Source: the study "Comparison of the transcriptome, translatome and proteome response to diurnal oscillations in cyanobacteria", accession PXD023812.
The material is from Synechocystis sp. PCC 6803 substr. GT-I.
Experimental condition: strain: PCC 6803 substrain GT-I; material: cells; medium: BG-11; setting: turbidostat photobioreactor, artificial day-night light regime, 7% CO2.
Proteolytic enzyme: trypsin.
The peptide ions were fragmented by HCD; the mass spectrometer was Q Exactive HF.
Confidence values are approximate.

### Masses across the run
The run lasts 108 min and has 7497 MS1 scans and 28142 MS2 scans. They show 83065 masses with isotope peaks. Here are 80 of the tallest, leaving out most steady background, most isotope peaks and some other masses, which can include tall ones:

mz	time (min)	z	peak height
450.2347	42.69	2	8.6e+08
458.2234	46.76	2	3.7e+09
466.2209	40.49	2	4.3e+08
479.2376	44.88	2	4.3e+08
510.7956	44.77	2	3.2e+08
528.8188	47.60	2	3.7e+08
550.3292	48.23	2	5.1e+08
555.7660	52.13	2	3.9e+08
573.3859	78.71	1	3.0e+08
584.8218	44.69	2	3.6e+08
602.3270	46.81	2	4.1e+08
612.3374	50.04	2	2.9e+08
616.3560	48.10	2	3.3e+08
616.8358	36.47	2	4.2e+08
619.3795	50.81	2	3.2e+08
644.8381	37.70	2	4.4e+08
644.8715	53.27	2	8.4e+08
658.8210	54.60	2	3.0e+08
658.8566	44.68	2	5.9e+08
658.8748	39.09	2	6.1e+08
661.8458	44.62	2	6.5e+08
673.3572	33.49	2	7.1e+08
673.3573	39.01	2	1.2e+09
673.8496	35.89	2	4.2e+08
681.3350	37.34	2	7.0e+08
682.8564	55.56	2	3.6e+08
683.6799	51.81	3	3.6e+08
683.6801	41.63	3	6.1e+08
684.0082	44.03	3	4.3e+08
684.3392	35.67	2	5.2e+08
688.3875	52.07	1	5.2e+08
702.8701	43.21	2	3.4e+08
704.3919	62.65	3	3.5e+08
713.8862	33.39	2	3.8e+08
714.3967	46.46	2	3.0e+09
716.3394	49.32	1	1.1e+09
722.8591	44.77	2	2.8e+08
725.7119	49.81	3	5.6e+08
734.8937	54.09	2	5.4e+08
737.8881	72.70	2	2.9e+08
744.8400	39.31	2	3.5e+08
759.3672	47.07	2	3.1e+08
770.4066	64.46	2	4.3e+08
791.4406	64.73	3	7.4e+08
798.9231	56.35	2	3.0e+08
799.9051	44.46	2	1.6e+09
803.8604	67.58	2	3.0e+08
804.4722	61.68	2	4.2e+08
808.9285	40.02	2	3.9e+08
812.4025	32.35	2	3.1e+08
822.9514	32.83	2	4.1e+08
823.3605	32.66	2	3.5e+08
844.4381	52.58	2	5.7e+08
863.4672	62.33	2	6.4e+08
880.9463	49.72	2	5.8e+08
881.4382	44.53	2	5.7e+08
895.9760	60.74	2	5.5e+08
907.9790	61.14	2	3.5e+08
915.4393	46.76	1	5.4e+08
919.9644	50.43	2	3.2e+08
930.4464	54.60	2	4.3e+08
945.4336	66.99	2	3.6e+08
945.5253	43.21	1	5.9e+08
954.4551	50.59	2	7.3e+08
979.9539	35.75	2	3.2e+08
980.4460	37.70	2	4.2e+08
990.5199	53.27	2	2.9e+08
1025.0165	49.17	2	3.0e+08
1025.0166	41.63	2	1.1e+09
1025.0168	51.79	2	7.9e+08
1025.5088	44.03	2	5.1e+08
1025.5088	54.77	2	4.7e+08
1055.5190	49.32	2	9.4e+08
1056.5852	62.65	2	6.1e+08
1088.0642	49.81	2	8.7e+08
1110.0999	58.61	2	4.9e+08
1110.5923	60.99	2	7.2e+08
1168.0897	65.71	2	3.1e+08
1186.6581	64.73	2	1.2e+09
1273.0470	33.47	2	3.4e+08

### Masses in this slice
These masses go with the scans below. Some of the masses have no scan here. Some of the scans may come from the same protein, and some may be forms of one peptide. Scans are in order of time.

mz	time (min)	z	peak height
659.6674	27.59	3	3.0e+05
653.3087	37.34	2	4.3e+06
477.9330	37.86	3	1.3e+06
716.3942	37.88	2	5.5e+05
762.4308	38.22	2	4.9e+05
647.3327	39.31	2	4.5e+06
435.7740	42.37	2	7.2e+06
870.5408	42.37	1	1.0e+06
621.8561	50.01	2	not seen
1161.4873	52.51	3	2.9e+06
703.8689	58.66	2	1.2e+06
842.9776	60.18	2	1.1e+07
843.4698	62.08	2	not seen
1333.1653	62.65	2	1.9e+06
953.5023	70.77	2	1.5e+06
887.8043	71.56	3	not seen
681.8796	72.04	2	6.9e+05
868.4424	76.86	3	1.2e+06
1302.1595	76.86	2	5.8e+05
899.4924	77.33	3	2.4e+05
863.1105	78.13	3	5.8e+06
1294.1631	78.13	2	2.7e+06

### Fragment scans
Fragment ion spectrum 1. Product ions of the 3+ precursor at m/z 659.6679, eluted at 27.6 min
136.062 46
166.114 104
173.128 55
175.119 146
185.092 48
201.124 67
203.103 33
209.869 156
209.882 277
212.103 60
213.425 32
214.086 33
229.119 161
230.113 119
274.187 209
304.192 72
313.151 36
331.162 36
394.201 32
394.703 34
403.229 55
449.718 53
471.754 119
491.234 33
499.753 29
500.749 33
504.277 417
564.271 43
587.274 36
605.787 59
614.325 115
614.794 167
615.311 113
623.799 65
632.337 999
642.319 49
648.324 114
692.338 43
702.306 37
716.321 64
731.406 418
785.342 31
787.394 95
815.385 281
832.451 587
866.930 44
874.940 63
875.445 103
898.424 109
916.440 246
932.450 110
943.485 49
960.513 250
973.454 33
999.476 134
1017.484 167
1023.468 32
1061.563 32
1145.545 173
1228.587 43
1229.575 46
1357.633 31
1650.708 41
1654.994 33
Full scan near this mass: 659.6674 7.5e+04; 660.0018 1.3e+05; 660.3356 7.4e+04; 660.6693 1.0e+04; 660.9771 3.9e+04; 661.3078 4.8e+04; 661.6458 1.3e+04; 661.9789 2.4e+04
Assignments:
175.119,y_1
185.092,int. TT-18
201.124,a_2
203.103,int. TT
212.103,int. TQ-18
229.119,b_2
230.113,int. TQ
274.187,y_2
313.151,int. TTQ-18
331.162,int. TTQ
403.229,y_3
449.718,b_8-18^2+
471.754,y_8-18^2+
504.277,y_4
564.271,b_10-18^2+
587.274,b_5
614.325,y_5-18
614.794,b_11-18^2+
615.311,y_5-17
623.799,b_11^2+
632.337,y_5
716.321,b_6
731.406,y_6
787.394,a_7
815.385,b_7
832.451,y_7
874.940,y_15^2+
875.445,y_15^2+ isotope
898.424,b_8-18
916.440,b_8
932.450,y_16^2+
943.485,y_8-17
960.513,y_8
999.476,b_9-18
1017.484,b_9
1061.563,y_9
1145.545,b_10
1228.587,b_11-18
1229.575,b_11-17
Best hit: LDSDREVTTQTVQTEVR
Probability correct: 0.99

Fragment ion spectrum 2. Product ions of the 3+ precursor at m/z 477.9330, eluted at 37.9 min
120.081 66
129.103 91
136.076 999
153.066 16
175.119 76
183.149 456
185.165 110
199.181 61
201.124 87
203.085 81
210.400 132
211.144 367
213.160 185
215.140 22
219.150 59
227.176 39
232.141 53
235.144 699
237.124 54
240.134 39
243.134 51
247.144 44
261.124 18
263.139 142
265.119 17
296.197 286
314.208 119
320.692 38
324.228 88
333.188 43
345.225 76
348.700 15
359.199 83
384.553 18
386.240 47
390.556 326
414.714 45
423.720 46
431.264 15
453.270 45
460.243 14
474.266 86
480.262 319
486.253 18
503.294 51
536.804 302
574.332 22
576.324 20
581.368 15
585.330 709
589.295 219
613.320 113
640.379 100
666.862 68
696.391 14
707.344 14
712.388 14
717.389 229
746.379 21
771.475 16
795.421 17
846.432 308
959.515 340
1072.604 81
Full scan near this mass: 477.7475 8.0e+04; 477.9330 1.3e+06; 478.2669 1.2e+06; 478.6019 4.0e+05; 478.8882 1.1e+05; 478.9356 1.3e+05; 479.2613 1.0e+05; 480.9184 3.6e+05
Assignments:
136.076,immonium Y
175.119,y_1
183.149,int. PL-28
199.181,int. LL-28
211.144,int. PL
215.140,int. LE-28
227.176,int. LL
232.141,y_2
235.144,a_2
243.134,int. LE
261.124,int. YP
263.139,b_2
324.228,int. PLL
345.225,y_3
359.199,y_6^2+
390.556,y_10^3+
414.714,y_7-18^2+
423.720,y_7^2+
453.270,int. PLLE
474.266,y_4
480.262,y_8^2+
486.253,int. LEKD
536.804,y_9^2+
576.324,y_10-18^2+
581.368,int. PLLEK
585.330,y_10^2+
589.295,y_5
666.862,y_11^2+
696.391,int. PLLEKD
717.389,y_6
846.432,y_7
959.515,y_8
1072.604,y_9
Best hit: VYPLLEKDELGR
Probability correct: 0.99

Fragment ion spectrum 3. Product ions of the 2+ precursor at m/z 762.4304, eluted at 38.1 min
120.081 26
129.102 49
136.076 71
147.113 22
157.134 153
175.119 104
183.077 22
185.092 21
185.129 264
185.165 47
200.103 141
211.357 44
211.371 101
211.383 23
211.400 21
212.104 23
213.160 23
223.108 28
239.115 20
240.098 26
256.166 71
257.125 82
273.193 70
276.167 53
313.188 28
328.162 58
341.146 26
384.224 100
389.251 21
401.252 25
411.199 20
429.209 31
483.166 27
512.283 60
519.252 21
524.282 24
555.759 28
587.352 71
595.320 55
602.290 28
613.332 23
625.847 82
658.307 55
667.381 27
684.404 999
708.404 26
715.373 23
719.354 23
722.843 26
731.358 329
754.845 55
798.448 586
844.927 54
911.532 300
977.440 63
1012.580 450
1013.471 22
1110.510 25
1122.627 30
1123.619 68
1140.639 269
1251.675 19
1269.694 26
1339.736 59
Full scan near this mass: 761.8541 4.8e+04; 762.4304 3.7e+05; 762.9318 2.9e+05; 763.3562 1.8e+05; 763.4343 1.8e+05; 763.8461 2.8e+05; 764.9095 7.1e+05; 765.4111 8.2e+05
Assignments:
157.134,a_2
175.119,y_1
185.129,b_2
200.103,int. AQ
212.104,int. NP
256.166,b_3
257.125,int. QQ
276.167,y_2
313.188,int. LAQ
328.162,int. AQQ
384.224,b_4
389.251,y_3
429.209,int. AQQT
512.283,b_5
587.352,y_5
595.320,b_6-18
613.332,b_6
625.847,y_11-18^2+
667.381,y_6-17
684.404,y_6
708.404,b_7-18
798.448,y_7
911.532,y_8
1012.580,y_9
1122.627,y_10-18
1123.619,y_10-17
1140.639,y_10
1251.675,y_11-17
1339.736,y_12
Best hit: ALAQQTINPPTLTR
Probability correct: 0.99

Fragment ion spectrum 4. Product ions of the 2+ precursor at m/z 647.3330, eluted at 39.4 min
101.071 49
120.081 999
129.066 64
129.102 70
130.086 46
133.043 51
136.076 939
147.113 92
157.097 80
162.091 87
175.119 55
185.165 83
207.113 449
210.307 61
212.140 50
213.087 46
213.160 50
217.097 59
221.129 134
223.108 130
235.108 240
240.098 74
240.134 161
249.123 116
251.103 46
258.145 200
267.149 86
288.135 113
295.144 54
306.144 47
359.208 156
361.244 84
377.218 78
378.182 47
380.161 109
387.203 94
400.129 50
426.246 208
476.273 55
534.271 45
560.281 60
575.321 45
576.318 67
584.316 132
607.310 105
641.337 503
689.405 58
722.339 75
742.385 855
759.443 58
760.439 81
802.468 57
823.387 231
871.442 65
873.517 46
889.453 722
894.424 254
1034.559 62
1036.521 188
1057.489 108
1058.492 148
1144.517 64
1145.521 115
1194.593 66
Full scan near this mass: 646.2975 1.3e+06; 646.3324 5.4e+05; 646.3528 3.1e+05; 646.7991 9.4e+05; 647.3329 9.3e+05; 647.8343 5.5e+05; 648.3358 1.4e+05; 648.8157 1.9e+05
Assignments:
120.081,immonium F
129.102,a_2
157.097,b_2
175.119,y_1
221.129,int. TF-28
240.134,b_3-18
249.123,int. TF
258.145,b_3
267.149,int. FF-28
288.135,int. GTF-18
295.144,int. FF
306.144,int. GTF
387.203,b_4-18
426.246,y_4
534.271,b_5-18
560.281,y_11-18^2+
584.316,y_6
641.337,y_7
742.385,y_8
871.442,y_9-18
889.453,y_9
1036.521,y_10
1194.593,y_12
Best hit: VGTFFTGGTPGPR
Probability correct: 0.99
Looks chimeric with: FSYATDMDTIK [z=2] - y_1 147.113, b_2 235.108, y_3 361.244, y_4 476.273, y_5 607.310, y_6 722.339, y_7 823.387, y_8 894.424, y_9 1057.489, y_10 1144.517

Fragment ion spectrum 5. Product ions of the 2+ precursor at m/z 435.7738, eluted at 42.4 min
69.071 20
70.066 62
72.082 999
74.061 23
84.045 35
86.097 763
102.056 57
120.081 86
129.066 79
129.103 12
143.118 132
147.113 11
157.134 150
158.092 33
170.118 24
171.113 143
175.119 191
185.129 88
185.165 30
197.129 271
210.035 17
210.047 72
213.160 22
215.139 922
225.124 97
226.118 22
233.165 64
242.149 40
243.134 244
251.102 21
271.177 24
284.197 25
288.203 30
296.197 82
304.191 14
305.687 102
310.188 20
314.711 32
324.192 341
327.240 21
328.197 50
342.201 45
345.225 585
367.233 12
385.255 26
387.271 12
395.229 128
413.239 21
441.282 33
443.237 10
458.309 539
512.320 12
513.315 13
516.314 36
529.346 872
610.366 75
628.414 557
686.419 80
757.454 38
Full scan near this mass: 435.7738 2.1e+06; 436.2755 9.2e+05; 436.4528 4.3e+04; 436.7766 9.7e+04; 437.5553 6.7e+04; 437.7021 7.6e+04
Assignments:
72.082,immonium V
84.045,immonium E-18
86.097,immonium L/I
102.056,a_1
143.118,int. VA-28
157.134,int. AL-28
158.092,y_1-17
171.113,int. VA
175.119,y_1
185.129,int. AL
185.165,int. IV-28
213.160,int. IV
215.139,a_2
225.124,b_2-18
242.149,int. ALG
243.134,b_2
271.177,y_2-17
284.197,int. IVA
288.203,y_2
314.711,y_6^2+
324.192,b_3-18
328.197,y_3-17
342.201,b_3
345.225,y_3
395.229,b_4-18
413.239,b_4
441.282,y_4-17
458.309,y_4
512.320,y_5-17
529.346,y_5
628.414,y_6
Best hit: EIVALGLR
Probability correct: 0.99

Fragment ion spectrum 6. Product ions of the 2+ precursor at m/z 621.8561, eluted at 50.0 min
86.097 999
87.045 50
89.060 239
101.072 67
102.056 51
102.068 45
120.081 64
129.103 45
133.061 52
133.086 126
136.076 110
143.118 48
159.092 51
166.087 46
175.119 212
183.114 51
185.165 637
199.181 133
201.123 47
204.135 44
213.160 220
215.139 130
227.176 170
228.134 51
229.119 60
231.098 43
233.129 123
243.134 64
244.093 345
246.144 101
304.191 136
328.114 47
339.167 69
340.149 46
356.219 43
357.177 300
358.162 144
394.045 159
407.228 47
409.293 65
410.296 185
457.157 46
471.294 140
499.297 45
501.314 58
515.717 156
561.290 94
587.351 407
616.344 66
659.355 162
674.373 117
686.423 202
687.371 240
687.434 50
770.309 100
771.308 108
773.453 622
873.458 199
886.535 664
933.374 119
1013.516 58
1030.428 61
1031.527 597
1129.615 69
Assignments:
86.097,immonium L/I
101.072,immonium Q
102.056,immonium E
175.119,y_1
201.123,a_2
229.119,b_2
339.167,b_3-18
340.149,b_3-17
356.219,int. LLE
357.177,b_3
587.351,y_5
686.423,y_6
773.453,y_7
886.535,y_8
1129.615,y_10
Best hit: LN(+0.98)QLSVGLLER
Probability correct: 0.98

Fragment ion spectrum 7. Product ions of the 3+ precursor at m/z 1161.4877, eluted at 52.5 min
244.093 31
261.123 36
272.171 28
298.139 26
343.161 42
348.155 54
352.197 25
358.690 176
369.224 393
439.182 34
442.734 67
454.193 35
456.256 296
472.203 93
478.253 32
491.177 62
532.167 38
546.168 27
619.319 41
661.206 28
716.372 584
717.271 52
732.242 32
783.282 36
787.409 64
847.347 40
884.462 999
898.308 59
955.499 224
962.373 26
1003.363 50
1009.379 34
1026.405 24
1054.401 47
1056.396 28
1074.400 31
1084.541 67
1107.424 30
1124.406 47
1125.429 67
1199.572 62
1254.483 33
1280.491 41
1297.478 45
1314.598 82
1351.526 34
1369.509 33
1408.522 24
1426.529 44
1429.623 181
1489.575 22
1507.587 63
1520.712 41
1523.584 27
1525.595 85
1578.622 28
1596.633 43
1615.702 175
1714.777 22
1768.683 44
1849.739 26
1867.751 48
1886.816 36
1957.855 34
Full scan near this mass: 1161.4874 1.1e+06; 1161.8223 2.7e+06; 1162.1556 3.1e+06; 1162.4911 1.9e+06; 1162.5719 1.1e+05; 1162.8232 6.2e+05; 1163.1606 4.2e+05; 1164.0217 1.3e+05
Assignments:
244.093,int. AGD
261.123,int. PY
272.171,y_2
298.139,int. APE
343.161,b_4
348.155,int. PYS
352.197,y_3-17
358.690,y_6^2+
369.224,y_3
439.182,int. PEPD
442.734,y_8^2+
454.193,b_5-18
456.256,y_4
472.203,b_5
478.253,y_9^2+
491.177,int. PDYD
532.167,int. WDDD
619.319,y_5
716.372,y_6
717.271,int. PEPDYD
783.282,int. PDYDYE
787.409,y_7
847.347,b_8
884.462,y_8
955.499,y_9
962.373,b_9
1084.541,y_10
1107.424,b_10-18
1125.429,b_10
1199.572,y_11
1254.483,b_11
1314.598,y_12
1369.509,b_12
1408.522,b_13-18
1426.529,b_13
1429.623,y_13
1507.587,b_14-18
1525.595,b_14
1578.622,b_15-18
1596.633,b_15
1615.702,y_14
1714.777,y_15
1768.683,b_17
1849.739,b_18-18
1867.751,b_18
1886.816,y_17
1957.855,y_18
Best hit: SSAPEPDYDYEDGVAGDVWDDDEAPAPYSPPR
Probability correct: 0.99

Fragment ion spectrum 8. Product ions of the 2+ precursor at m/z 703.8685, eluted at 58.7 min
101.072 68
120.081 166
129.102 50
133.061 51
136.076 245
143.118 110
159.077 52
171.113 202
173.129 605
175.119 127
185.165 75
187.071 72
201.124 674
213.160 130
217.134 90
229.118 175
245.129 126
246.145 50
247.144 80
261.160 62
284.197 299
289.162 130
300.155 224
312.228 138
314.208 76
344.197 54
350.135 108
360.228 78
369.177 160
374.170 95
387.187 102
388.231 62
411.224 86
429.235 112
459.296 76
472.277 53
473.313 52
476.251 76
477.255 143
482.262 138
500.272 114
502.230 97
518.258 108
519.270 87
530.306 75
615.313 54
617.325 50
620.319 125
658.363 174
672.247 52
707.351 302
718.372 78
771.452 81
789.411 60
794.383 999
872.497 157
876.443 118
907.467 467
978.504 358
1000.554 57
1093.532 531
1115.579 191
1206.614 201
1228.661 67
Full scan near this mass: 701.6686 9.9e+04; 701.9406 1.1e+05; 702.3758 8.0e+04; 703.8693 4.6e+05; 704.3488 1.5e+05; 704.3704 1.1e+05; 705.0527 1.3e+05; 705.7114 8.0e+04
Assignments:
159.077,int. DA-28
173.129,a_2
175.119,y_1
187.071,int. DA
201.124,b_2
229.118,int. LD
289.162,y_2
300.155,int. LDA
314.208,b_3
387.187,int. DALS
388.231,y_3
411.224,b_4-18
429.235,b_4
472.277,a_5
482.262,b_5-18
500.272,b_5
519.270,y_4
620.319,y_5
707.351,y_6
794.383,y_7
907.467,y_8
978.504,y_9
1093.532,y_10
1206.614,y_11
Best hit: SLLDALSSTMVNR
Probability correct: 0.99

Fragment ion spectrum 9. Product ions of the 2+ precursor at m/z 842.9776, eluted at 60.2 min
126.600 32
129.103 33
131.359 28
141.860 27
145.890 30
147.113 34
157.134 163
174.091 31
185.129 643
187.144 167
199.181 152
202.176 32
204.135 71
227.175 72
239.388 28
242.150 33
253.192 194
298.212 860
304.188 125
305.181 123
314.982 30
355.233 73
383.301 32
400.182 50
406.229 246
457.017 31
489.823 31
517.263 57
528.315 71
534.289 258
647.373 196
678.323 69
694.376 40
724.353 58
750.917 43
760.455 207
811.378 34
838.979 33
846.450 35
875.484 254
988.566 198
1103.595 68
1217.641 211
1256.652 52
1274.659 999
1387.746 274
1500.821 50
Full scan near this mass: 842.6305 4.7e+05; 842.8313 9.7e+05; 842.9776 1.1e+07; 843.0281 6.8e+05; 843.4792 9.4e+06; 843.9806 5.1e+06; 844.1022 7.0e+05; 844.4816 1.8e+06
Assignments:
129.103,y_1-18
147.113,y_1
157.134,a_2
185.129,b_2
199.181,int. LL-28
204.135,y_2
227.175,int. LL
242.150,int. LQ
298.212,b_3
305.181,y_3
355.233,int. LLQ
400.182,int. LGND
406.229,y_4
517.263,y_5-17
534.289,y_5
647.373,y_6
694.376,y_13^2+
750.917,y_14^2+
760.455,y_7
875.484,y_8
988.566,y_9
1103.595,y_10
1217.641,y_11
1256.652,y_12-18
1274.659,y_12
1387.746,y_13
1500.821,y_14
Best hit: LALLGNDLDLLQTTGK
Probability correct: 0.99

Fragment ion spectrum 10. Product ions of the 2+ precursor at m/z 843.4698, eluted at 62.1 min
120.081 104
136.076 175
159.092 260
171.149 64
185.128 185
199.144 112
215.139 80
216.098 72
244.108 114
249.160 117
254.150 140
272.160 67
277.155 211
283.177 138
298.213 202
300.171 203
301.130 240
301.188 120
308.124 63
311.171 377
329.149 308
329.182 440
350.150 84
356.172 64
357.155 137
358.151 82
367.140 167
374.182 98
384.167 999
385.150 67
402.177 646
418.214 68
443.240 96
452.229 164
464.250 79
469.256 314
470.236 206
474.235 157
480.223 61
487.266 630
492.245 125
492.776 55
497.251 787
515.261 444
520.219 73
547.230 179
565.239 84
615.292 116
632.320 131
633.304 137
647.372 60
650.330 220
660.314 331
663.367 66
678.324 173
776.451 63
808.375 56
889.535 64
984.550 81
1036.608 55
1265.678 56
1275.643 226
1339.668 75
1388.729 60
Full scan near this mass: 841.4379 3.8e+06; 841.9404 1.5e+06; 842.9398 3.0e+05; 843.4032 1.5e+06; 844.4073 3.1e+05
Assignments:
185.128,b_2
298.213,b_3
647.372,y_6
1275.643,y_12
1388.729,y_13
Best hit: LALLGN(+0.98)DLDLLQTTGK
Probability correct: 0.40

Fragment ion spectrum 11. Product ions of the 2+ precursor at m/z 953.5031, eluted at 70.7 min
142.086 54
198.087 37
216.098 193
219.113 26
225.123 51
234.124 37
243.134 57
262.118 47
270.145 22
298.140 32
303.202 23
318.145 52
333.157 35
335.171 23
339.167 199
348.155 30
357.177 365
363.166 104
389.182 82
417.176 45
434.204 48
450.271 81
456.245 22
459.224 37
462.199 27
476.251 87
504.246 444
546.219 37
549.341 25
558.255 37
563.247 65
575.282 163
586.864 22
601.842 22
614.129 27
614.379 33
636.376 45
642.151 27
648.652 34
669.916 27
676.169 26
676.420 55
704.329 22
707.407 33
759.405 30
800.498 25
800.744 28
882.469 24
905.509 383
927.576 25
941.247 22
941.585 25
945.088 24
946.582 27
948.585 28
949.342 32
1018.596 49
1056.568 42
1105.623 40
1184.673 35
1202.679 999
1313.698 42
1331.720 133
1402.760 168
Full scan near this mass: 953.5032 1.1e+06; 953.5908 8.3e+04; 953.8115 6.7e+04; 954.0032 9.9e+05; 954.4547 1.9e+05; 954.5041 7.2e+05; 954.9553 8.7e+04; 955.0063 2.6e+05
Assignments:
142.086,b_1
198.087,int. TN-18
216.098,int. TN
219.113,int. FA
225.123,b_2-18
234.124,int. NF-28
243.134,b_2
262.118,int. NF
270.145,int. PTA
298.140,int. AEP
303.202,y_3
333.157,int. NFA
339.167,b_3-18
348.155,int. FAE
357.177,b_3
363.166,int. TNF
434.204,int. TNFA
450.271,y_4
456.245,int. PTASV
462.199,int. NFAE
476.251,a_4
504.246,b_4
549.341,y_5
558.255,b_5-17
575.282,b_5
601.842,y_12^2+
636.376,y_6
704.329,b_6
707.407,y_7
905.509,y_9
1018.596,y_10
1105.623,y_11
1184.673,y_12-18
1202.679,y_12
1331.720,y_13
1402.760,y_14
Best hit: (+42.01)-VTNFAEPSLPTASVFGVK
Probability correct: 0.99

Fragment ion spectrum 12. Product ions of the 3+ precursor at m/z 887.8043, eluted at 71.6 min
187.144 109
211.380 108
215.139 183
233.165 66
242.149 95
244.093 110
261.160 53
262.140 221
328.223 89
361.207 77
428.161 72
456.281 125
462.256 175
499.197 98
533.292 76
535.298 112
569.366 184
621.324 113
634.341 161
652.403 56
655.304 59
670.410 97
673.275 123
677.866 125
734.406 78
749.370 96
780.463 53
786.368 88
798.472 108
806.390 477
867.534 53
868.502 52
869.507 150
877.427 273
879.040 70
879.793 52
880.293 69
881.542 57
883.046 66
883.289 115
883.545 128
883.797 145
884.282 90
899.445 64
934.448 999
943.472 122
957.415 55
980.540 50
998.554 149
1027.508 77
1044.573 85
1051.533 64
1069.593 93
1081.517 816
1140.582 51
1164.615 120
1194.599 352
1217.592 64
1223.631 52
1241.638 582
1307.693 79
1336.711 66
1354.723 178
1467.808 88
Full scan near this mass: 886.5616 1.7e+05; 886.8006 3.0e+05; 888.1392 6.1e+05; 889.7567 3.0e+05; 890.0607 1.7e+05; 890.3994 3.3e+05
Assignments:
187.144,a_2
215.139,b_2
233.165,int. LF-28
242.149,int. LQ
244.093,int. AGD
261.160,int. LF
262.140,y_2
328.223,b_3
361.207,y_3
456.281,b_4
462.256,y_4
533.292,y_5
569.366,b_5
634.341,y_6
652.403,b_6-18
670.410,b_6
749.370,y_7
780.463,b_7-18
798.472,b_7
806.390,y_8
869.507,b_8
877.427,y_9
934.448,y_10
980.540,b_9-18
998.554,b_9
1069.593,b_10
1081.517,y_11
1194.599,y_12
1223.631,b_12-18
1241.638,b_12
1307.693,y_13
1336.711,b_13-18
1354.723,b_13
1467.808,b_14
Best hit: TLLQLTQAEAGDLLLFGAGDTATVDK
Probability correct: 0.99

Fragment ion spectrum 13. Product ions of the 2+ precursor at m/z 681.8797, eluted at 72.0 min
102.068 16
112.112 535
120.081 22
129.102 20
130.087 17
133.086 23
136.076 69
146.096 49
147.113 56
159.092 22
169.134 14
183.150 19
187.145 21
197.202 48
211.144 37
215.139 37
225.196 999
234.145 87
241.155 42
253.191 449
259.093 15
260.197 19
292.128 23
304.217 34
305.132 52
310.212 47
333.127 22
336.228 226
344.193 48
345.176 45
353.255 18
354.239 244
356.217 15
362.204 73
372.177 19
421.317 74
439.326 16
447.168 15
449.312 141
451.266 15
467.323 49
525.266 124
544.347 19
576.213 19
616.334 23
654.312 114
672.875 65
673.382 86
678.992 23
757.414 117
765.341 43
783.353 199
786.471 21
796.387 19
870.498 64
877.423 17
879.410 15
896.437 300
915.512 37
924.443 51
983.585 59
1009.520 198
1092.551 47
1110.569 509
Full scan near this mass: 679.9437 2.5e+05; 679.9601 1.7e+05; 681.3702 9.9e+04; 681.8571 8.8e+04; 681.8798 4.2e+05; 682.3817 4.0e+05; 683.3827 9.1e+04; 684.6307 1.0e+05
Assignments:
112.112,a_1
129.102,y_1-18
130.087,y_1-17
136.076,immonium Y
147.113,y_1
187.145,int. LT-28
215.139,int. LT
225.196,a_2
234.145,y_2
253.191,b_2
259.093,int. EE
292.128,int. YQ
336.228,b_3-18
344.193,y_3-18
345.176,y_3-17
354.239,b_3
356.217,int. LLE
362.204,y_3
372.177,int. LEE
439.326,a_4
449.312,b_4-18
467.323,b_4
525.266,y_4
654.312,y_5
672.875,precursor-18^2+
673.382,precursor-18^2+ isotope
765.341,y_6-18
783.353,y_6
879.410,y_7-17
896.437,y_7
1009.520,y_8
1092.551,y_9-18
1110.569,y_9
Best hit: (+26.02)-LLTLLEEYQSK
Probability correct: 0.70

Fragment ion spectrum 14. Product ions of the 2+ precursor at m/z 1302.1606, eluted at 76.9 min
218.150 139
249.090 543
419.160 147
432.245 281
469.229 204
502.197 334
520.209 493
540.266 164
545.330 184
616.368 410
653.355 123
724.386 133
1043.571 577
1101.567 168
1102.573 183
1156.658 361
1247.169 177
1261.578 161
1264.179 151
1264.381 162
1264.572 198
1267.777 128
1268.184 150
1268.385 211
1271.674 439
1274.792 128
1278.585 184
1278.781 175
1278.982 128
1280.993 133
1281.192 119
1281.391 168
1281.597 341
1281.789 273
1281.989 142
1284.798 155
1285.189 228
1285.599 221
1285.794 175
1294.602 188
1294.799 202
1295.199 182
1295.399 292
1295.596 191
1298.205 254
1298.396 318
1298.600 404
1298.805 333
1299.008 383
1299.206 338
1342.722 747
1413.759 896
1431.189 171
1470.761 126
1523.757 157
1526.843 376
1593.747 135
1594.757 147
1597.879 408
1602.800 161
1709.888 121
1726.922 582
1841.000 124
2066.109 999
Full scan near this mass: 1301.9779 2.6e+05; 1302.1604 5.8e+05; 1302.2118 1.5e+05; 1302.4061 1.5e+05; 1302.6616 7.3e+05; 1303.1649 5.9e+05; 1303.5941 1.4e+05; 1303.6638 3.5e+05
Assignments:
218.150,y_2
249.090,b_2
419.160,b_4-18
432.245,y_4
469.229,int. PEIE
520.209,b_5-18
540.266,int. PEIEA
545.330,y_5
616.368,y_6
653.355,int. PEIEAL
1043.571,y_10
1156.658,y_11
1271.674,y_12
1342.722,y_13
1413.759,y_14
1526.843,y_15
1597.879,y_16
1709.888,y_17-17
1726.922,y_17
2066.109,y_20
Best hit: M(+15.99)TSTTPEIEALAADIGEQIAIDVAK
Probability correct: 0.99

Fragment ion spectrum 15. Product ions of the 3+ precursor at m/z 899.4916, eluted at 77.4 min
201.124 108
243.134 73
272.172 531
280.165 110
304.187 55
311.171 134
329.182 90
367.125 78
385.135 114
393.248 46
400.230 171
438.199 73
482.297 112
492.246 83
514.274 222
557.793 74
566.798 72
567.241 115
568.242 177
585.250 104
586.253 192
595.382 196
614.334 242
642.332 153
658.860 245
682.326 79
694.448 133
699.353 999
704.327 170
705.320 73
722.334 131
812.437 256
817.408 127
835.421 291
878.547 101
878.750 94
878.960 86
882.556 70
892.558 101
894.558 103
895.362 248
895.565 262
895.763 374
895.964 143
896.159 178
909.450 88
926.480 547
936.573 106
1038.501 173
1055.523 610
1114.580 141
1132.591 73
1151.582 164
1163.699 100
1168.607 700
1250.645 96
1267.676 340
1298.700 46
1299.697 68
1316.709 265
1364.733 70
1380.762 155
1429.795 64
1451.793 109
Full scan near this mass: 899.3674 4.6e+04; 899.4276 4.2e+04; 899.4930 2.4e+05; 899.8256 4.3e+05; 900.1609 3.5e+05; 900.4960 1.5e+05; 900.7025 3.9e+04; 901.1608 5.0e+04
Assignments:
201.124,b_2
243.134,int. EL
272.172,y_2
311.171,b_3-18
329.182,b_3
400.230,y_3
482.297,int. PLSLA
492.246,b_4
514.274,y_4
595.382,int. PLSLAL
642.332,y_5
682.326,y_6-17
699.353,y_6
704.327,b_6-18
722.334,b_6
812.437,y_7
817.408,b_7-18
835.421,b_7
909.450,y_8-17
926.480,y_8
1038.501,y_9-17
1055.523,y_9
1114.580,b_10-18
1132.591,b_10
1151.582,y_10-17
1168.607,y_10
1250.645,y_11-17
1267.676,y_11
1298.700,b_12-18
1299.697,b_12-18 isotope
1316.709,b_12
1380.762,y_12
1429.795,b_13
1451.793,y_13
Best hit: LSQYTELPLSLALVLENLGQNQPR
Probability correct: 0.99

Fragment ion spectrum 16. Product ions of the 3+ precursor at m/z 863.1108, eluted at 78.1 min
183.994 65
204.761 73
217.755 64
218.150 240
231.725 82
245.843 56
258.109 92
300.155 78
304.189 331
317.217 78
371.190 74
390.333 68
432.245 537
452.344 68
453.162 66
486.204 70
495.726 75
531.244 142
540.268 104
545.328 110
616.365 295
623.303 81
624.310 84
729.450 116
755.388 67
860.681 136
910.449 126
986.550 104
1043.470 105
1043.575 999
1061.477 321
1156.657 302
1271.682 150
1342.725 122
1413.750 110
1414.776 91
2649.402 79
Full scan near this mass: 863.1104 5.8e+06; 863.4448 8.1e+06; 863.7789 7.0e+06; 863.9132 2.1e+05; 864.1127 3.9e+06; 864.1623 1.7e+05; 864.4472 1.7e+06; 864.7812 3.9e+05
Compared with scan 14, this peptide measures about 16.00 Da lighter. The peaks in common include that scan's y_4, y_5, y_6, y_10, y_11, y_12, y_13 and y_14.
Assignments:
218.150,y_2
258.109,int. EQ
300.155,int. TTP
317.217,y_3
371.190,int. EQI
432.245,y_4
540.268,int. PEIEA
545.328,y_5
616.365,y_6
729.450,y_7
986.550,y_9
1043.470,b_10-18
1043.575,y_10
1061.477,b_10
1156.657,y_11
1271.682,y_12
1342.725,y_13
1413.750,y_14
Best hit: MTSTTPEIEALAADIGEQIAIDVAK
Probability correct: 0.99

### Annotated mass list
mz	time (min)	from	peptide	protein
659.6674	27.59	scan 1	LDSDREVTTQTVQTEVR	Cation or drug efflux system protein (P74693)
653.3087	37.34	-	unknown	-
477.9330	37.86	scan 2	VYPLLEKDELGR	slr0729
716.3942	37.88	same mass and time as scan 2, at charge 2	VYPLLEKDELGR	slr0729
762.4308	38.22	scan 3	ALAQQTINPPTLTR	Cation or drug efflux system protein (P74693)
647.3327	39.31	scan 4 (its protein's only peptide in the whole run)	VGTFFTGGTPGPR	Slr1681 protein (P74276) (rests on one peptide)
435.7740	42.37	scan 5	EIVALGLR	Slr1220 protein (P73463)
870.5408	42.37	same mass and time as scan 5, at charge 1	EIVALGLR	Slr1220 protein (P73463)
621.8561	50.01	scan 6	LN(+0.98)QLSVGLLER	Slr1220 protein (P73463)
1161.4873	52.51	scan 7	SSAPEPDYDYEDGVAGDVWDDDEAPAPYSPPR	Slr1220 protein (P73463)
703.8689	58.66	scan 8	SLLDALSSTMVNR	slr0729
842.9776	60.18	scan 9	LALLGNDLDLLQTTGK	Cation or drug efflux system protein (P74693)
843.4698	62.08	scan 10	LALLGN(+0.98)DLDLLQTTGK (only a guess)	Cation or drug efflux system protein (P74693), if the peptide is right
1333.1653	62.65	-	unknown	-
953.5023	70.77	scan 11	(+42.01)-VTNFAEPSLPTASVFGVK	rffM
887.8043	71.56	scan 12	TLLQLTQAEAGDLLLFGAGDTATVDK	aspS
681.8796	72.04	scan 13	(+26.02)-LLTLLEEYQSK (uncertain)	slr0729, if the peptide is right
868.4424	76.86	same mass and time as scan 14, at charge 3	M(+15.99)TSTTPEIEALAADIGEQIAIDVAK	slr0729
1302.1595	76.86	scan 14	M(+15.99)TSTTPEIEALAADIGEQIAIDVAK	slr0729
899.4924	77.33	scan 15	LSQYTELPLSLALVLENLGQNQPR	histidine kinase (P74288)
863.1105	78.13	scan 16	MTSTTPEIEALAADIGEQIAIDVAK	slr0729
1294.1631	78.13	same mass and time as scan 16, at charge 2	MTSTTPEIEALAADIGEQIAIDVAK	slr0729

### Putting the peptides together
- Scans 1, 3 and 9: 3 peptides of Cation or drug efflux system protein (slr0454, P74693). These scans cover residues 212-225, 596-612 and 641-656 of its 909 residues. Scan 10 may belong here too.
- Scans 2, 8, 14 and 16: 3 peptides of Thylakoid-associated protein slr0729 (slr0729, P72673). These scans cover residues 1-25, 43-54 and 76-88 of its 101 residues. Scan 13 may belong here too.
- Scans 5, 6 and 7: 3 peptides of Slr1220 protein (slr1220, P73463). These scans cover residues 40-47, 165-175 and 269-300 of its 317 residues.